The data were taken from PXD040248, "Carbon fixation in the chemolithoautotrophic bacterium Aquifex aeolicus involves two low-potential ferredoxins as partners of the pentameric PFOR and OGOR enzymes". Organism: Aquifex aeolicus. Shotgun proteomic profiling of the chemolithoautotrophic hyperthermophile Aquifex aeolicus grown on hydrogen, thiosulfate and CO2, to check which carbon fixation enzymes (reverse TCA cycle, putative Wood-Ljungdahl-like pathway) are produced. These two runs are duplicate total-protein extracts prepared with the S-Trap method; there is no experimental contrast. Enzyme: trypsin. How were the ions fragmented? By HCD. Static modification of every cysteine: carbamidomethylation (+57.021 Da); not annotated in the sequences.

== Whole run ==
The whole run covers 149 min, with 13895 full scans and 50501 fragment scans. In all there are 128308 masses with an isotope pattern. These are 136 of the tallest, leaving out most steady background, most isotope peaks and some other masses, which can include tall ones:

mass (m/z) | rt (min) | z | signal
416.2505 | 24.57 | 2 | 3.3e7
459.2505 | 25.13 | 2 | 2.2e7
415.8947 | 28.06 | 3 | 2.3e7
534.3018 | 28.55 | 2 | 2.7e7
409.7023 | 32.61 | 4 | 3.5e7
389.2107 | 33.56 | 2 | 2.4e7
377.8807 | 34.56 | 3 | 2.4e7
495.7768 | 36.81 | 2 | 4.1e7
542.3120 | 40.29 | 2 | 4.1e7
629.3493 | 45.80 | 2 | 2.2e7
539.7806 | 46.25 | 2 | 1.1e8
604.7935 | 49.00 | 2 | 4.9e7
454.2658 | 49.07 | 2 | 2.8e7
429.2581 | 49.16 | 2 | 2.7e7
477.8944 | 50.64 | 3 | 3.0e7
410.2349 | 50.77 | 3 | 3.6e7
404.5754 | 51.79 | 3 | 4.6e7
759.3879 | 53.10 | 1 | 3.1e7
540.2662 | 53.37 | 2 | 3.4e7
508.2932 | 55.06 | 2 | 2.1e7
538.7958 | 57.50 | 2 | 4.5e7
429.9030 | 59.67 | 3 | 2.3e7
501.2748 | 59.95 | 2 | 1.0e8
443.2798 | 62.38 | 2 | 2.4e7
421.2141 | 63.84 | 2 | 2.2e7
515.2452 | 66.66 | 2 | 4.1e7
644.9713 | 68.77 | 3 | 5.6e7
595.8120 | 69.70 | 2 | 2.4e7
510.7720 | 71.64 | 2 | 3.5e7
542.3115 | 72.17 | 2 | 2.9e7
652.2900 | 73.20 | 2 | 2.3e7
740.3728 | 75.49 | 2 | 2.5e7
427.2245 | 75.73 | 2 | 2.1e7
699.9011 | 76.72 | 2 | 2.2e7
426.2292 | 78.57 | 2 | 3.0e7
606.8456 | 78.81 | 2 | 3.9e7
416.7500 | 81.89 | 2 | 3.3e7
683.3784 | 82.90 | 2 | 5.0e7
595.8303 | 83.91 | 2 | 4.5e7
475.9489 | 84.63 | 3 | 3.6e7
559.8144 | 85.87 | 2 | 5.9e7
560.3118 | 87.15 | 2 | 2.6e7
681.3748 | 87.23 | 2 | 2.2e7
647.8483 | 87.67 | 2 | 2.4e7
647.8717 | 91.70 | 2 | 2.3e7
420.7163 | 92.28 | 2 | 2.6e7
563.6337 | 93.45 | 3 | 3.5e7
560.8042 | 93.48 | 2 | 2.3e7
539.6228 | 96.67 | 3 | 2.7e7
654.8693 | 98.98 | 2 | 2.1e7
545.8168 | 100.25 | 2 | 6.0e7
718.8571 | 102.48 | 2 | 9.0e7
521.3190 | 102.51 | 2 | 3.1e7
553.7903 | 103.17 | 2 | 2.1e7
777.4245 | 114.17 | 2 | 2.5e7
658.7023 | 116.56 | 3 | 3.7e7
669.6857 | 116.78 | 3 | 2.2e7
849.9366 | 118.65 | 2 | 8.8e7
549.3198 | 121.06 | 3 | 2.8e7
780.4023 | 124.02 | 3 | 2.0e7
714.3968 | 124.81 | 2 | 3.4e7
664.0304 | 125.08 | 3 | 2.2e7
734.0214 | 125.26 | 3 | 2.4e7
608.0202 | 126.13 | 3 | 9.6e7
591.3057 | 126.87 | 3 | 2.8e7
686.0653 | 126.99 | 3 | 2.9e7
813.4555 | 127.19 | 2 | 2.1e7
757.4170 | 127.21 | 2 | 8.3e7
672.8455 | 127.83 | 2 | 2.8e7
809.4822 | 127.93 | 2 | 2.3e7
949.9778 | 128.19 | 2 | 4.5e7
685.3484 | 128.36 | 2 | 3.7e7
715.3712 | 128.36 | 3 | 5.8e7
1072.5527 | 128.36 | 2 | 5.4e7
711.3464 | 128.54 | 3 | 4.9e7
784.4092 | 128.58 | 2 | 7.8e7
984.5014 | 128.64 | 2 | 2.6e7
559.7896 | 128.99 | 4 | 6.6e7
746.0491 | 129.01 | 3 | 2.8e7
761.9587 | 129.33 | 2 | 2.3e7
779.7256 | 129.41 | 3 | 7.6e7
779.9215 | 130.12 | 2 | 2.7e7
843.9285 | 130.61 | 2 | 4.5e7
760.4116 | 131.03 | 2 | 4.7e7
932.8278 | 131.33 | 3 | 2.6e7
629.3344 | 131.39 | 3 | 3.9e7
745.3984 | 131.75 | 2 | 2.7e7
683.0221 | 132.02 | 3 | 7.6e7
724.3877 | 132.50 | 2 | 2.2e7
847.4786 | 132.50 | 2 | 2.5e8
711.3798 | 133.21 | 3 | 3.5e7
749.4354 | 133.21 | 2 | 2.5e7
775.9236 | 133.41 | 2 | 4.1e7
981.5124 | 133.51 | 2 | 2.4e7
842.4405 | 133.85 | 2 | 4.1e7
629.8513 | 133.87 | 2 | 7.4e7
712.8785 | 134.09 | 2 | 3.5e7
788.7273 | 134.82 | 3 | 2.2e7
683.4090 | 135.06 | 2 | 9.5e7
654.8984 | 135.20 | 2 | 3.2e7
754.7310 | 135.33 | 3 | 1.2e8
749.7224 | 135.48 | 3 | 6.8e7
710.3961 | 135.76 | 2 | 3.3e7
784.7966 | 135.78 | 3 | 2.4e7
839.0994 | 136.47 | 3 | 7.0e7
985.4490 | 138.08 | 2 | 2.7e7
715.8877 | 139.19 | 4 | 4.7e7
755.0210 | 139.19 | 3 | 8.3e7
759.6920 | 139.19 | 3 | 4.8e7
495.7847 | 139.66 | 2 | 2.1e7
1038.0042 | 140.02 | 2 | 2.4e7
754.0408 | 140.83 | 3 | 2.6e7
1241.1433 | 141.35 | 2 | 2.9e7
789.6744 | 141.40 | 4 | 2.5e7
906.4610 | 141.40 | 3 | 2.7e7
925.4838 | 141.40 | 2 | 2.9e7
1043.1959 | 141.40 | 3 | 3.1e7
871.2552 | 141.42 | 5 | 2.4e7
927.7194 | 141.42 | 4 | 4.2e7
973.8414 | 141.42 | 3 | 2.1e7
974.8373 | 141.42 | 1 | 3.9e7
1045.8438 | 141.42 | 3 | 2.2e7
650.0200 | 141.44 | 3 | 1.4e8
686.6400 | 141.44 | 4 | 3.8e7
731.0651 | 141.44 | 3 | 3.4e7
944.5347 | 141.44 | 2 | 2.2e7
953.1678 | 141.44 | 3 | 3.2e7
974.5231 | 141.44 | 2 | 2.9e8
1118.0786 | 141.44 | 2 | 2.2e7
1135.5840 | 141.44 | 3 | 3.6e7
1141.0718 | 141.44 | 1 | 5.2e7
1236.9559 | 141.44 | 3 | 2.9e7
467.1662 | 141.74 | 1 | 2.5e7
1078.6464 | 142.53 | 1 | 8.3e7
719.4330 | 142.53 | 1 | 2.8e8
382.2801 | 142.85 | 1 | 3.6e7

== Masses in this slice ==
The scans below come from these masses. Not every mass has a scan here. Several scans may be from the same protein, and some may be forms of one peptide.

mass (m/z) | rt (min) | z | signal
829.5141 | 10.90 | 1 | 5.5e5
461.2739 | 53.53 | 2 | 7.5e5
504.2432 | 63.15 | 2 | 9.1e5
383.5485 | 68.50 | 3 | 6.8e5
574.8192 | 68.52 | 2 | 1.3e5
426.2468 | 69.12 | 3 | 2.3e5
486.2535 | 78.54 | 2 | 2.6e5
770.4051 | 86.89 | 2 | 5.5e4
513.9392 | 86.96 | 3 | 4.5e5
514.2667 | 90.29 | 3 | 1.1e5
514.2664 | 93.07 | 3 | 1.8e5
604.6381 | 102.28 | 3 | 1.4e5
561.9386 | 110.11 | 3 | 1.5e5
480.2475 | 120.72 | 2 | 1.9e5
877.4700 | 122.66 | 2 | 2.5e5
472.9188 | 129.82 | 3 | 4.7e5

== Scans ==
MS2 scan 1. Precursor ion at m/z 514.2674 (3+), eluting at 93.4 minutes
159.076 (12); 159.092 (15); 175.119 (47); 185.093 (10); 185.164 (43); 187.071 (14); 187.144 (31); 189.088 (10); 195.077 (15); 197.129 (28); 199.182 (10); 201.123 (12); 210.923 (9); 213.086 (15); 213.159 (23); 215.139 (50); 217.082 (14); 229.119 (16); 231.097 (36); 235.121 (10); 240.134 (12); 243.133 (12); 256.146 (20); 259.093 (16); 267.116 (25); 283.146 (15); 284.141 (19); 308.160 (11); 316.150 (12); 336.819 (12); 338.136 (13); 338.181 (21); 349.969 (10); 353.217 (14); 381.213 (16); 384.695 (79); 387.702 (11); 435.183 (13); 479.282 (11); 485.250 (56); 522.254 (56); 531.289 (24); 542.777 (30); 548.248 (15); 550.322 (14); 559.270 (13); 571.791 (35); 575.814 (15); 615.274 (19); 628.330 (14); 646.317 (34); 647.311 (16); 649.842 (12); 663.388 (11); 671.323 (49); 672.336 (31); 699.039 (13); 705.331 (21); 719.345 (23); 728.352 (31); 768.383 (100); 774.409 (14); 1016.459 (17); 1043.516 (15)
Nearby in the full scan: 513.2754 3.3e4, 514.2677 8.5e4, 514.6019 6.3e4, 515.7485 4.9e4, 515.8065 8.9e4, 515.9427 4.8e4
Fragment ions: 615.274 (y5) | 728.352 (y6 +L) | 1043.516 (y9 +SEV) | 522.254 (y9++) | 571.791 (y10++ +V) | 628.330 (y11++ +L) | 187.071 (b2 +EG) | 649.842 (b12++) | 381.213 (b4-H2O) | 159.076 (a2)
Interpretation: EGVLVSEVLKEN[Deamidated]HS - good
From: Exopolyphosphatase (ppx, O67040)

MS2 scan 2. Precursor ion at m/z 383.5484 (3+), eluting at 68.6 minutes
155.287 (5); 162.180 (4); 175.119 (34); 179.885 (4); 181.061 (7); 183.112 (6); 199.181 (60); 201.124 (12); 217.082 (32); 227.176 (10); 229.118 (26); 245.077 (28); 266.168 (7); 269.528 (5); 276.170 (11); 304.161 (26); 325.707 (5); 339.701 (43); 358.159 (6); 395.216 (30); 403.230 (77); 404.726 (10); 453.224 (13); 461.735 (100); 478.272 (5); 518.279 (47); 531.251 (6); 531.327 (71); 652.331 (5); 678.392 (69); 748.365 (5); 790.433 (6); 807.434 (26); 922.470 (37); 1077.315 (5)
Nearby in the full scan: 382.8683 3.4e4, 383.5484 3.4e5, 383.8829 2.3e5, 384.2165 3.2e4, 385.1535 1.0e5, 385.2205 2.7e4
Fragment ions: 175.119 (y1 +R) | 304.161 (y2 +E) | 403.230 (y3 +V) | 531.327 (y4 +K) | 266.168 (y4++) | 678.392 (y5 +F) | 339.701 (y5++) | 807.434 (y6 +E) | 922.470 (y7 +D) | 461.735 (y7++) | 518.279 (y8++ +I) | 227.176 (b2 +LI) | 395.216 (y6-H2O++) | 453.224 (y7-NH3++) | 199.181 (a2) | 201.124 (int. ID-CO) | 217.082 (int. DE-CO) | 229.118 (int. ID) | 245.077 (int. DE) | 276.170 (int. FK) | 358.159 (int. IDE)
Interpretation: LIDEFKVER - firm
From: Exopolyphosphatase (ppx, O67040)

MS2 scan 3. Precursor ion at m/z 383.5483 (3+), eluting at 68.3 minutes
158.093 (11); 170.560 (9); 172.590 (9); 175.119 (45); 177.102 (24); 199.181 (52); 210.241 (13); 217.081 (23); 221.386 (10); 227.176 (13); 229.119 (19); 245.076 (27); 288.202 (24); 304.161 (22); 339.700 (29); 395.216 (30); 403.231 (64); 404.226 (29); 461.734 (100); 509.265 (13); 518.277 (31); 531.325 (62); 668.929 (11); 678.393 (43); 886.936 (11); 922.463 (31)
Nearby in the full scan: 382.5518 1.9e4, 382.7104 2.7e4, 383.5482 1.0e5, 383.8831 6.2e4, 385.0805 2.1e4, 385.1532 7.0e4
The same precursor as scan 2 and at about the same time. The peaks in common include scan 2's y2, y3, y4, y5, y5++, y7, y7++ and y8++.
Fragment ions: 175.119 (y1 +R) | 304.161 (y2 +E) | 403.231 (y3 +V) | 531.325 (y4 +K) | 678.393 (y5 +F) | 339.700 (y5++) | 404.226 (y6++ +E) | 922.463 (y7 +D) | 461.734 (y7++) | 518.277 (y8++ +I) | 227.176 (b2 +LI) | 158.093 (y1-NH3) | 395.216 (y6-H2O++) | 199.181 (a2) | 217.081 (int. DE-CO) | 229.119 (int. ID) | 245.076 (int. DE)
Interpretation: LIDEFKVER - firm
From: Exopolyphosphatase (ppx, O67040)

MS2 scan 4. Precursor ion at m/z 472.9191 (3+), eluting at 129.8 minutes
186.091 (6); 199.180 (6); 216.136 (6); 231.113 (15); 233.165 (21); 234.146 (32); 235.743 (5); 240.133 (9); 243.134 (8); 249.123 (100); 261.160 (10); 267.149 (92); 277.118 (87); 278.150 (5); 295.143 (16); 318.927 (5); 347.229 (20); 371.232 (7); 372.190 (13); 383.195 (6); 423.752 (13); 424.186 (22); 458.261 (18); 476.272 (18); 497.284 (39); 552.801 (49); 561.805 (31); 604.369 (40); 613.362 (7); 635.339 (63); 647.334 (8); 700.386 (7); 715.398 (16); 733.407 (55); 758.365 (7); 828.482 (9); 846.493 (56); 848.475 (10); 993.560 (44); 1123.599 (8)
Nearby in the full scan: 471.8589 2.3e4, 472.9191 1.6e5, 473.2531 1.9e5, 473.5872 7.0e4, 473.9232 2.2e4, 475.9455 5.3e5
Fragment ions: 234.146 (y2 +SK) | 347.229 (y3 +L) | 476.272 (y4 +E) | 604.369 (y5 +K) | 733.407 (y6 +E) | 846.493 (y7 +L) | 423.752 (y7++) | 993.560 (y8 +F) | 497.284 (y8++) | 561.805 (y9++ +E) | 635.339 (y10++ +F) | 295.143 (b2 +FF) | 424.186 (b3 +E) | 216.136 (y2-H2O) | 458.261 (y4-H2O) | 715.398 (y6-H2O) | 828.482 (y7-H2O) | 552.801 (y9-H2O++) | 267.149 (a2) | 233.165 (int. FL-CO) | 243.134 (int. LE) | 249.123 (int. FE-CO) | 261.160 (int. FL) | 277.118 (int. FE)
Interpretation: FFEFLEKELSK - firm
From: Exopolyphosphatase (ppx, O67040)

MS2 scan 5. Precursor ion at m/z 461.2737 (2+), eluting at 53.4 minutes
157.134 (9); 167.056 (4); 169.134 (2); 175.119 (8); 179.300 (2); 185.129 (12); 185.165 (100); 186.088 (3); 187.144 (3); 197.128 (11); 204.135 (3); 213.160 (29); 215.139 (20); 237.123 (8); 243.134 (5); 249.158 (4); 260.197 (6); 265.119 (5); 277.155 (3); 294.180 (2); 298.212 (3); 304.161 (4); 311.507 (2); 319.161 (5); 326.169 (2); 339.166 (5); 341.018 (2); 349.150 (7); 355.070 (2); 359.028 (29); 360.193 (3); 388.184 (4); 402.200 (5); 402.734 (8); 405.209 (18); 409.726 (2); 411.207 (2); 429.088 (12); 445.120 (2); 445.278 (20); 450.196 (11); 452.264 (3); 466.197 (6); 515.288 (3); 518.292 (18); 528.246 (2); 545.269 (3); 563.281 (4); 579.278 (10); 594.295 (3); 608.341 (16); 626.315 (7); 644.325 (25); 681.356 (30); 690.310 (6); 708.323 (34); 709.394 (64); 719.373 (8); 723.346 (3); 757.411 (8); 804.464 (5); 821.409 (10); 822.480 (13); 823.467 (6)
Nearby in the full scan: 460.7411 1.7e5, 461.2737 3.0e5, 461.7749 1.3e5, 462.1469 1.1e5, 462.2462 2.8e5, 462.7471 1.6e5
Fragment ions: 260.197 (y2 +IK) | 445.278 (y4 +GQ) | 608.341 (y5 +Y) | 709.394 (y6 +T) | 822.480 (y7 +L) | 213.160 (b2 +VL) | 804.464 (y7-H2O) | 402.734 (y7-H2O++) | 185.165 (a2) | 452.264 (parent-H2O++) | 186.088 (int. GQ) | 187.144 (int. LT-CO) | 197.128 (int. LT-H2O) | 215.139 (int. LT) | 237.123 (int. TY-CO) | 265.119 (int. TY) | 349.150 (int. YGQ) | 450.196 (int. TYGQ)
Interpretation: VLTYGQIK - firm
From: Exopolyphosphatase (ppx, O67040)

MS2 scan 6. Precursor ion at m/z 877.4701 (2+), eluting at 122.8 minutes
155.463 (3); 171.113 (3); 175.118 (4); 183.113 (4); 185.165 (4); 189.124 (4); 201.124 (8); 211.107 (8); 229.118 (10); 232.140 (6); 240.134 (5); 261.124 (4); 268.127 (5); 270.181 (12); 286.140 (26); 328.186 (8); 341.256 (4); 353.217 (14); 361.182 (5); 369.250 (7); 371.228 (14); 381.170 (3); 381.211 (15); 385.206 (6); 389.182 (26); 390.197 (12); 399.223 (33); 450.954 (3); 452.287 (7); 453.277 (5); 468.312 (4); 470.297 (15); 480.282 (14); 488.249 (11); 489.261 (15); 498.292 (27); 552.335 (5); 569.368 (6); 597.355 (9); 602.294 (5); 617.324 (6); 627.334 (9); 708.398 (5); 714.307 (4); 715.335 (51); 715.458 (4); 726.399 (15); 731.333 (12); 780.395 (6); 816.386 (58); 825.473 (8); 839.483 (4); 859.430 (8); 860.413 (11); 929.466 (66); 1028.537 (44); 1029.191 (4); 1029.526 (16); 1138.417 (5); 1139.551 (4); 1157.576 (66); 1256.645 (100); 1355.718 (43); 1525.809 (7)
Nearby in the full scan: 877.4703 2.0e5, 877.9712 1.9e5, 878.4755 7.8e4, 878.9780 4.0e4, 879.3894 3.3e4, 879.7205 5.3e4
Fragment ions: 175.118 (y1 +R) | 232.140 (y2 +G) | 361.182 (y3 +E) | 715.335 (y6 +PEQ) | 816.386 (y7 +T) | 929.466 (y8 +I) | 1028.537 (y9 +V) | 1157.576 (y10 +E) | 1256.645 (y11 +V) | 1355.718 (y12 +V) | 1525.809 (y14 +GL) | 229.118 (b2 +EV) | 286.140 (b3 +G) | 399.223 (b4 +L) | 498.292 (b5 +V) | 597.355 (b6 +V) | 726.399 (b7 +E) | 825.473 (b8 +V) | 211.107 (b2-H2O) | 268.127 (b3-H2O) | 381.211 (b4-H2O) | 480.282 (b5-H2O) | 708.398 (b7-H2O) | 201.124 (a2) | 371.228 (a4) | 470.297 (a5) | 569.368 (a6) | 171.113 (int. GL) | 270.181 (int. VGL) | 328.186 (int. VVE) | 369.250 (int. VGLV)
Interpretation: EVGLVVEVITPEQEGR - firm
From: Exopolyphosphatase (ppx, O67040)

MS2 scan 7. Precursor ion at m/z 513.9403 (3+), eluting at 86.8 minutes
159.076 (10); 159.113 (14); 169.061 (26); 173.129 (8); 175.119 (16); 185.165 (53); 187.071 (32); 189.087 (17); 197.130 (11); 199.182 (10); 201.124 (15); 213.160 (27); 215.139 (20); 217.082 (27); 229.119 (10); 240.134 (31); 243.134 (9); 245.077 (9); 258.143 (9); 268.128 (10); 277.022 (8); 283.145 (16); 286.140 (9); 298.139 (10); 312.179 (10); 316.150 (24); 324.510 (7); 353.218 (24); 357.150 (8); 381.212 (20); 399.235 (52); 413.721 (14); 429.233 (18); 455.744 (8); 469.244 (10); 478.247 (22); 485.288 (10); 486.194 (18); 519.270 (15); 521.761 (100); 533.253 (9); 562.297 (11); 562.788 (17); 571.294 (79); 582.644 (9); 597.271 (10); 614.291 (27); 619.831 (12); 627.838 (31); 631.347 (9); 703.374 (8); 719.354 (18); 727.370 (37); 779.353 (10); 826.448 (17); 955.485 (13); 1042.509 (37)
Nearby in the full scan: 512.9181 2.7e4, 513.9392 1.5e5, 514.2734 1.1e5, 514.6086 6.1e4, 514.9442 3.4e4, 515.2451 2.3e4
Against scan 1, the neutral mass is about 0.98 Da lighter. Recurring here: scan 1's b2. Shifted by that mass, divided by the ion's charge: scan 1's y5 to 614.291, y6 to 727.370, y9++ to 521.761, y10++ to 571.294, y11++ to 627.838.
Fragment ions: 357.150 (y3 +NHS) | 486.194 (y4 +E) | 614.291 (y5 +K) | 727.370 (y6 +L) | 826.448 (y7 +V) | 413.721 (y7++) | 955.485 (y8 +E) | 478.247 (y8++) | 1042.509 (y9 +S) | 521.761 (y9++) | 571.294 (y10++ +V) | 627.838 (y11++ +L) | 187.071 (b2 +EG) | 286.140 (b3 +V) | 597.271 (y5-NH3) | 469.244 (y8-H2O++) | 562.297 (y10-H2O++) | 562.788 (y10-NH3++) | 169.061 (b2-H2O) | 268.128 (b3-H2O) | 381.212 (b4-H2O) | 159.076 (a2) | 258.143 (a3) | 185.165 (int. VL-CO) | 189.087 (int. SE-CO) | 201.124 (int. EV-CO) | 213.160 (int. VL) | 217.082 (int. SE) | 229.119 (int. EV) | 298.139 (int. VSE-H2O) | 316.150 (int. VSE) | 429.233 (int. LVSE)
Interpretation: EGVLVSEVLKENHS - firm
From: Exopolyphosphatase (ppx, O67040)

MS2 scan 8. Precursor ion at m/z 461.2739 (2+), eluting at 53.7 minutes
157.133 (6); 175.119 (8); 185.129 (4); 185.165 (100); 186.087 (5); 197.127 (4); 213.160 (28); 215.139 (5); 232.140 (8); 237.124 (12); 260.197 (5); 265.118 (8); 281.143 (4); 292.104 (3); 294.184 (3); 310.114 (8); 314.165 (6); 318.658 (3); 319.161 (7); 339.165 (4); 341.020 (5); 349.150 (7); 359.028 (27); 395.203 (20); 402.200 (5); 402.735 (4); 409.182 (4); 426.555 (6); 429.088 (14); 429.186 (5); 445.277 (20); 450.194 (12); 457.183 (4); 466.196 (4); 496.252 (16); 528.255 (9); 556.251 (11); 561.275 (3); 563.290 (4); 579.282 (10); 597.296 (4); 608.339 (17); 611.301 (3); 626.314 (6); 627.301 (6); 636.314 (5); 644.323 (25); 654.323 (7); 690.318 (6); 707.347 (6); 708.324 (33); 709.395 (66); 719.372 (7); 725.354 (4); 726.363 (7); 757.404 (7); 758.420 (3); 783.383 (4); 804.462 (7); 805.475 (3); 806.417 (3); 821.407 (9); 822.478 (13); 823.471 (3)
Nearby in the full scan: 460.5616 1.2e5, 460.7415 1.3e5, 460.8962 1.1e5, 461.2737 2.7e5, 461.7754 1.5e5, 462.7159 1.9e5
Same precursor as scan 5 and at about the same time. Recurring here: that scan's b2, y2, y4, y5, y6 and y7.
Fragment ions: 260.197 (y2 +IK) | 445.277 (y4 +GQ) | 608.339 (y5 +Y) | 709.395 (y6 +T) | 822.478 (y7 +L) | 213.160 (b2 +VL) | 804.462 (y7-H2O) | 402.735 (y7-H2O++) | 185.165 (a2) | 349.150 (int. YGQ)
Interpretation: VLTYGQIK - firm
From: Exopolyphosphatase (ppx, O67040)
Apparently also in the isolation window: VGDHFVAGTTYGR (3+), giving 175.119 (y1) | 232.140 (y2) | 395.203 (y3) | 409.182 (b4) | 496.252 (y4) | 556.251 (b5) | 597.296 (y5) | 654.323 (y6) | 725.354 (y7) | 783.383 (b8)

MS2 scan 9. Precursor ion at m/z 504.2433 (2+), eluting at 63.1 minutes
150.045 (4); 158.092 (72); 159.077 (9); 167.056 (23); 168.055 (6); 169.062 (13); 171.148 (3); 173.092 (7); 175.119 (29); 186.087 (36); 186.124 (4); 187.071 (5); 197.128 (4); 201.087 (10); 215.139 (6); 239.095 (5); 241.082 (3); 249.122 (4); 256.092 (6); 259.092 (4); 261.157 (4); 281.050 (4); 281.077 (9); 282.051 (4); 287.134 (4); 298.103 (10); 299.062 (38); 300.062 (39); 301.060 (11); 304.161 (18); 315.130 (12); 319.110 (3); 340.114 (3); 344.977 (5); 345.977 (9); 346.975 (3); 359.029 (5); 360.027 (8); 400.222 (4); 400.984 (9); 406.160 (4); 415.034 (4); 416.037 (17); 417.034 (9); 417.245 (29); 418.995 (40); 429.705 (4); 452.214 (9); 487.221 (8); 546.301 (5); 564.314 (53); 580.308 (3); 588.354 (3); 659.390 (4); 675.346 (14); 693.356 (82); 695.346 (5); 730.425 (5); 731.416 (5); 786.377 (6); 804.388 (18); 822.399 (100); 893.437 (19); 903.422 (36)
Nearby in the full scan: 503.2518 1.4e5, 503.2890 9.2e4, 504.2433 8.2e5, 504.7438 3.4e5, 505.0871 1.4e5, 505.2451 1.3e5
Fragment ions: 175.119 (y1 +R) | 304.161 (y2 +E) | 417.245 (y3 +L) | 564.314 (y4 +F) | 693.356 (y5 +E) | 822.399 (y6 +E) | 893.437 (y7 +A) | 186.087 (b2 +NA) | 315.130 (b3 +E) | 400.222 (y3-NH3) | 546.301 (y4-H2O) | 675.346 (y5-H2O) | 804.388 (y6-H2O) | 169.062 (b2-NH3) | 298.103 (b3-NH3) | 158.092 (a2) | 287.134 (a3) | 173.092 (int. AE-CO) | 201.087 (int. AE) | 241.082 (int. EE-H2O) | 259.092 (int. EE) | 406.160 (int. EEF)
Interpretation: NAEEFLER - firm
From: Exopolyphosphatase (ppx, O67040)

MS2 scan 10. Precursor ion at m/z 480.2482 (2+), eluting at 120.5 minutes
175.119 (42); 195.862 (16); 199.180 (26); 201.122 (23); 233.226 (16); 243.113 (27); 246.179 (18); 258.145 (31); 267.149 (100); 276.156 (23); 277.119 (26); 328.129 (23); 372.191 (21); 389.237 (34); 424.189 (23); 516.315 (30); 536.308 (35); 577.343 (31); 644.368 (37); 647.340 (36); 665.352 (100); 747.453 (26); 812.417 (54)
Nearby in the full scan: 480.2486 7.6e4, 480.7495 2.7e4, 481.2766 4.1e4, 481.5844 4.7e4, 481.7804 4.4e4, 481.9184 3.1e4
Against scan 4, this peptide measures about 457.25 Da lighter. Recurring here: that scan's b3. Shifted by that mass: scan 4's y6 to 276.156 (y2 here), y7 to 389.237 (y3 here), y8 to 536.308 (y4 here).
Fragment ions: 276.156 (y2 +EK) | 389.237 (y3 +L) | 536.308 (y4 +F) | 665.352 (y5 +E) | 812.417 (y6 +F) | 424.189 (b3 +FFE) | 258.145 (y2-H2O) | 647.340 (y5-H2O) | 267.149 (a2) | 277.119 (int. FE)
Interpretation: FFEFLEK - firm
From: Exopolyphosphatase (ppx, O67040)

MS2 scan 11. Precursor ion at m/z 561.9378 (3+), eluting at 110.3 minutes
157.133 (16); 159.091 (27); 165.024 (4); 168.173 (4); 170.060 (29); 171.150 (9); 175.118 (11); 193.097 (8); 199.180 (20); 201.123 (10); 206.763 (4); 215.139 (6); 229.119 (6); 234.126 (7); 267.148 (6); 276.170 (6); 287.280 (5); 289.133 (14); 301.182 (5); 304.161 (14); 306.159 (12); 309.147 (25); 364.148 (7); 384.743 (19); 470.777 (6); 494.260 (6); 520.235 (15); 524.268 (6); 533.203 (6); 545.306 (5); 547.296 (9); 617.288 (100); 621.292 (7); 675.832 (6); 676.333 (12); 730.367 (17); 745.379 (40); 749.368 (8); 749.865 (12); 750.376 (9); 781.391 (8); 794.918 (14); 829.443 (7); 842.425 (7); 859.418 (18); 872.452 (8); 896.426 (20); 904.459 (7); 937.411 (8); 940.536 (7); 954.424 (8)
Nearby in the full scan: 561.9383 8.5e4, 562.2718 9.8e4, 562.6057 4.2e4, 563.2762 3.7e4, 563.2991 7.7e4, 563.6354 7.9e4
Fragment ions: 175.118 (y1 +R) | 304.161 (y2 +E) | 520.235 (y4 +SE) | 617.288 (y5 +P) | 309.147 (y5++) | 730.367 (y6 +I) | 859.418 (y7 +E) | 494.260 (y8++ +K) | 675.832 (y11++ +DTF) | 749.368 (y12++ +F) | 954.424 (b7) | 937.411 (b7-NH3) | 306.159 (a2) | 276.170 (int. FK) | 364.148 (int. FDT) | 159.091 (Imm-W) | 749.865 (y12++ iso1)
Interpretation: WFDTFKEIPSEER - firm
From: Exopolyphosphatase (ppx, O67040)

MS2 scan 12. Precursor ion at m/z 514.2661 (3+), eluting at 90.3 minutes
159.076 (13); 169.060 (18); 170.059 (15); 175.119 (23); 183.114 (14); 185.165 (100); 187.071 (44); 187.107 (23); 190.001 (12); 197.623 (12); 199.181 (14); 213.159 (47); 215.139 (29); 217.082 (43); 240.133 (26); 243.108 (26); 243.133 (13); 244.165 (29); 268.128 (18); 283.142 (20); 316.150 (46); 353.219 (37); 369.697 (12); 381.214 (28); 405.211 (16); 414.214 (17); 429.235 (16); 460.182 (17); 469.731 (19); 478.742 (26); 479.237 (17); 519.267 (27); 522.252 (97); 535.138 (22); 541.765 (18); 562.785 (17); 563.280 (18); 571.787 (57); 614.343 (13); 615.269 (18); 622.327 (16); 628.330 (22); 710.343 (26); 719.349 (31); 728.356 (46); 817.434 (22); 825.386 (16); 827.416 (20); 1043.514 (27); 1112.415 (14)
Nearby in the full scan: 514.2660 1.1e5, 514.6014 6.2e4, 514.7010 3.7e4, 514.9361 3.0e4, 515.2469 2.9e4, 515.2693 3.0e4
Same precursor as scan 1, but 3 min earlier. Shared peaks include that scan's b2, y5, y6, y9++, y10++ and y11++.
Fragment ions: 243.108 (y2 +HS) | 615.269 (y5 +KEN[Deamidated]) | 728.356 (y6 +L) | 827.416 (y7 +V) | 414.214 (y7++) | 478.742 (y8++ +E) | 522.252 (y9++ +S) | 571.787 (y10++ +V) | 628.330 (y11++ +L) | 187.071 (b2 +EG) | 710.343 (y6-H2O) | 405.211 (y7-H2O++) | 469.731 (y8-H2O++) | 562.785 (y10-H2O++) | 563.280 (y10-NH3++) | 169.060 (b2-H2O) | 268.128 (b3-H2O) | 381.214 (b4-H2O) | 159.076 (a2) | 185.165 (int. VL-CO) | 187.107 (int. VS) | 213.159 (int. VL) | 217.082 (int. SE) | 316.150 (int. VSE) | 429.235 (int. LVSE)
Interpretation: EGVLVSEVLKEN[Deamidated]HS - firm
From: Exopolyphosphatase (ppx, O67040)

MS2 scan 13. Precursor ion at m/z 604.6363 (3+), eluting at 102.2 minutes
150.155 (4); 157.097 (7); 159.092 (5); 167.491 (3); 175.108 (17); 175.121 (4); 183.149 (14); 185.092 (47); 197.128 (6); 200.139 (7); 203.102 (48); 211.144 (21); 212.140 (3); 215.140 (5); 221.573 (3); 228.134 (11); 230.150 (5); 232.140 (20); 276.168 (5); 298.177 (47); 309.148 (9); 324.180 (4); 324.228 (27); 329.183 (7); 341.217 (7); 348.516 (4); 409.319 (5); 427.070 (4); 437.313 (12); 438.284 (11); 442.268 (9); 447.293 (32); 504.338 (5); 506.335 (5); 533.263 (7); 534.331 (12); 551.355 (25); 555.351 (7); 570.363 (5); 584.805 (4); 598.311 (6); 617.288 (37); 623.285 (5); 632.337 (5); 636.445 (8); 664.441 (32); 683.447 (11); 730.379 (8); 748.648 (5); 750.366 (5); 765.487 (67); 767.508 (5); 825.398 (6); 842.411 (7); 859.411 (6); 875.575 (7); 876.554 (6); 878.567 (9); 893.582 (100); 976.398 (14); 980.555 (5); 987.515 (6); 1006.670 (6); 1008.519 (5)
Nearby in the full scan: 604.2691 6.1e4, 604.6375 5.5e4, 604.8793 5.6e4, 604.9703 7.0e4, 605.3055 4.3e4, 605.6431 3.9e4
Compared with scan 11, this peptide measures about 128.10 Da heavier. The peaks in common include that scan's y1, y5, y5++, y6 and y7.
Fragment ions: 175.121 (y1 +R) | 617.288 (y5) | 309.148 (y5++) | 730.379 (y6 +I) | 859.411 (y7 +E) | 987.515 (y8 +K) | 842.411 (y13++) | 825.398 (b6) | 598.311 (b9++ +KEI) | 533.263 (b8-NH3++) | 159.092 (Imm-W)
Interpretation: KWFDTFKEIPSEER - good
From: Exopolyphosphatase (ppx, O67040)

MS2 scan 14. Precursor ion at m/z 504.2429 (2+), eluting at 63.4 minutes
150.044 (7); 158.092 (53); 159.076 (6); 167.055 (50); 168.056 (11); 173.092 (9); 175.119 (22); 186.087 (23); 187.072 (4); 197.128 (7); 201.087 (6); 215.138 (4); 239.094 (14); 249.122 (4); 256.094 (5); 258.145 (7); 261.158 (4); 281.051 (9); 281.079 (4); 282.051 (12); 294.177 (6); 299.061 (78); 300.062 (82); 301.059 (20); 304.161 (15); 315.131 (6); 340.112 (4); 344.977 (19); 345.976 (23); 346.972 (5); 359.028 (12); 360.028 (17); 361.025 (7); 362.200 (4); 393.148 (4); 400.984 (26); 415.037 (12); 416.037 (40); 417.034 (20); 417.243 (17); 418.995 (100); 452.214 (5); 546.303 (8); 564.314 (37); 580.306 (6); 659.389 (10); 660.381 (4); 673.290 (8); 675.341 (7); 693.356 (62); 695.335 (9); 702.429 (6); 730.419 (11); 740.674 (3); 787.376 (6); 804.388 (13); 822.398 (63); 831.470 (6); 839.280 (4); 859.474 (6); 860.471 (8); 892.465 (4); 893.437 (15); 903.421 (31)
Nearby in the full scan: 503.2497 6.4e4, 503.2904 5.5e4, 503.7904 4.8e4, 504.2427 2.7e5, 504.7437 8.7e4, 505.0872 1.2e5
The same precursor as scan 9 and at about the same time. The peaks in common include that scan's b3, y1, y2, y3, y4, y5, y6 and y7.
Fragment ions: 175.119 (y1 +R) | 304.161 (y2 +E) | 417.243 (y3 +L) | 564.314 (y4 +F) | 693.356 (y5 +E) | 822.398 (y6 +E) | 893.437 (y7 +A) | 186.087 (b2 +NA) | 315.131 (b3 +E) | 546.303 (y4-H2O) | 675.341 (y5-H2O) | 804.388 (y6-H2O) | 158.092 (a2)
Interpretation: NAEEFLER - firm
From: Exopolyphosphatase (ppx, O67040)

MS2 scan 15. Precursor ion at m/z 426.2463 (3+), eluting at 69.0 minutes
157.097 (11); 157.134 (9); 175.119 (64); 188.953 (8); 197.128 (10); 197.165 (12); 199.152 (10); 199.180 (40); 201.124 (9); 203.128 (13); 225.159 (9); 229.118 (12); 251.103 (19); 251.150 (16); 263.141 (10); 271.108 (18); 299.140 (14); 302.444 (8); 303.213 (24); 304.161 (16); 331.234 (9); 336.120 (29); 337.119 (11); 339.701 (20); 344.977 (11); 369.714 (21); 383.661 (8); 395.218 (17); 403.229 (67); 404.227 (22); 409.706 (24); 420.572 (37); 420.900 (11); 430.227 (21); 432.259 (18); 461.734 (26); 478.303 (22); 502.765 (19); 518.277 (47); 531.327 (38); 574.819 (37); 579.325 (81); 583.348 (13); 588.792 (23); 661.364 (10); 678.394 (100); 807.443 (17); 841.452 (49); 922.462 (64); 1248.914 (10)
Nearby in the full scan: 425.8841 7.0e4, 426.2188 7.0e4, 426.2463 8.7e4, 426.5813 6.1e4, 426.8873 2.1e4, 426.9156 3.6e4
Compared with scan 2, this peptide measures about 128.09 Da heavier. Recurring here: scan 2's y3, y4, y5, y5++, y6, y7, y7++ and y8++.
Fragment ions: 175.119 (y1 +R) | 304.161 (y2 +E) | 403.229 (y3 +V) | 531.327 (y4 +K) | 678.394 (y5 +F) | 339.701 (y5++) | 807.443 (y6 +E) | 404.227 (y6++) | 922.462 (y7 +D) | 461.734 (y7++) | 518.277 (y8++ +I) | 574.819 (y9++ +L) | 661.364 (y5-NH3) | 395.218 (y6-H2O++) | 225.159 (b2-NH3) | 420.572 (parent-NH3+++) | 201.124 (int. ID-CO) | 229.118 (int. ID)
Interpretation: KLIDEFKVER - firm
From: Exopolyphosphatase (ppx, O67040)

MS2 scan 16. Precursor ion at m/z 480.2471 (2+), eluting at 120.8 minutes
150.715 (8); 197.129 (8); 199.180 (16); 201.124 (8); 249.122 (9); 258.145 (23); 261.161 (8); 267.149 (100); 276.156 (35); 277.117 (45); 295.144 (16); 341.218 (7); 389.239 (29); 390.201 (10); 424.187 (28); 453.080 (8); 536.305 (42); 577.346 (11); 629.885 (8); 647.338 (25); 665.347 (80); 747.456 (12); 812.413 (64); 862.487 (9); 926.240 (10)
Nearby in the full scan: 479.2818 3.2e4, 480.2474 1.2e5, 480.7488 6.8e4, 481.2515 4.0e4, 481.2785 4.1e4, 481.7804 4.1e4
The same precursor as scan 10 and at about the same time. Recurring here: scan 10's b3, y2, y3, y4, y5 and y6.
Fragment ions: 276.156 (y2 +EK) | 389.239 (y3 +L) | 536.305 (y4 +F) | 665.347 (y5 +E) | 812.413 (y6 +F) | 295.144 (b2 +FF) | 424.187 (b3 +E) | 258.145 (y2-H2O) | 647.338 (y5-H2O) | 267.149 (a2) | 249.122 (int. FE-CO) | 261.161 (int. FL) | 277.117 (int. FE) | 390.201 (int. EFL)
Interpretation: FFEFLEK - firm
From: Exopolyphosphatase (ppx, O67040)

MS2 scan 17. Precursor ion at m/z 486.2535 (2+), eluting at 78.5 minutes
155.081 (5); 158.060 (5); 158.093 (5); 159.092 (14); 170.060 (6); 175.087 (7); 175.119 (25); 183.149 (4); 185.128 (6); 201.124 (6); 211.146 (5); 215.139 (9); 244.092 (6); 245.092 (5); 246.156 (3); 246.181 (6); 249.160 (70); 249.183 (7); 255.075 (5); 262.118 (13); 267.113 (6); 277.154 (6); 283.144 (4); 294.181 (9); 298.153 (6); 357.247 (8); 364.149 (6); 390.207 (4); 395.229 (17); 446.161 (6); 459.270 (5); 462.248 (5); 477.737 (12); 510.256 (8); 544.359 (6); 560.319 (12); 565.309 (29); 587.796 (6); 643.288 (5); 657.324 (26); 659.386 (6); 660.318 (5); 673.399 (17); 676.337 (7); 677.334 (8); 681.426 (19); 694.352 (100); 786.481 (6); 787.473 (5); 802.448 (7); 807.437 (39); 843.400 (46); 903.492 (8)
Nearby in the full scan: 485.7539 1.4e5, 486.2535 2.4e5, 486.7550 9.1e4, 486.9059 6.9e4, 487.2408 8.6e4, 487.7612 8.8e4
Fragment ions: 294.181 (y2 +FK) | 395.229 (y3 +T) | 510.256 (y4 +D) | 657.324 (y5 +F) | 843.400 (y6 +W) | 462.248 (b3 +KWF) | 277.154 (y2-NH3) | 298.153 (b2-NH3) | 660.318 (b5-H2O) | 477.737 (parent-NH3++) | 364.149 (int. FDT) | 159.092 (Imm-W)
Interpretation: KWFDTFK - firm
From: Exopolyphosphatase (ppx, O67040)

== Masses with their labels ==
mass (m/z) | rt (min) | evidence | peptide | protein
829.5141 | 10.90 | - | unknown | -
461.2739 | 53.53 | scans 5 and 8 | VLTYGQIK | ppx
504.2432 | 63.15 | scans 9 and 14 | NAEEFLER | ppx
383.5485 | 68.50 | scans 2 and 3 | LIDEFKVER | ppx
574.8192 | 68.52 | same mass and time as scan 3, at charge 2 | LIDEFKVER | ppx
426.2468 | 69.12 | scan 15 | KLIDEFKVER | ppx
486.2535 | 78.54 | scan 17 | KWFDTFK | ppx
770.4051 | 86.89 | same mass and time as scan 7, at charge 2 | EGVLVSEVLKENHS | ppx
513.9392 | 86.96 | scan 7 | EGVLVSEVLKENHS | ppx
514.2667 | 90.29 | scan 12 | EGVLVSEVLKEN[Deamidated]HS | ppx
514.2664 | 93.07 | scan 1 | EGVLVSEVLKEN[Deamidated]HS | ppx
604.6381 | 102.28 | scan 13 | KWFDTFKEIPSEER | ppx
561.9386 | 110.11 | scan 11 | WFDTFKEIPSEER | ppx
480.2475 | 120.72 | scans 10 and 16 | FFEFLEK | ppx
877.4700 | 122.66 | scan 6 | EVGLVVEVITPEQEGR | ppx
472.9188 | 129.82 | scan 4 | FFEFLEKELSK | ppx

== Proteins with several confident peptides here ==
- Scans 1, 2, 3, 4, 5, 6, 7, 8, 9, 10, 11, 12, 13, 14, 15, 16 and 17: 11 peptides of Exopolyphosphatase (ppx, O67040). These scans cover residues 72-81, 95-102, 106-121, 188-198, 235-256 and 299-312 of its 312 residues.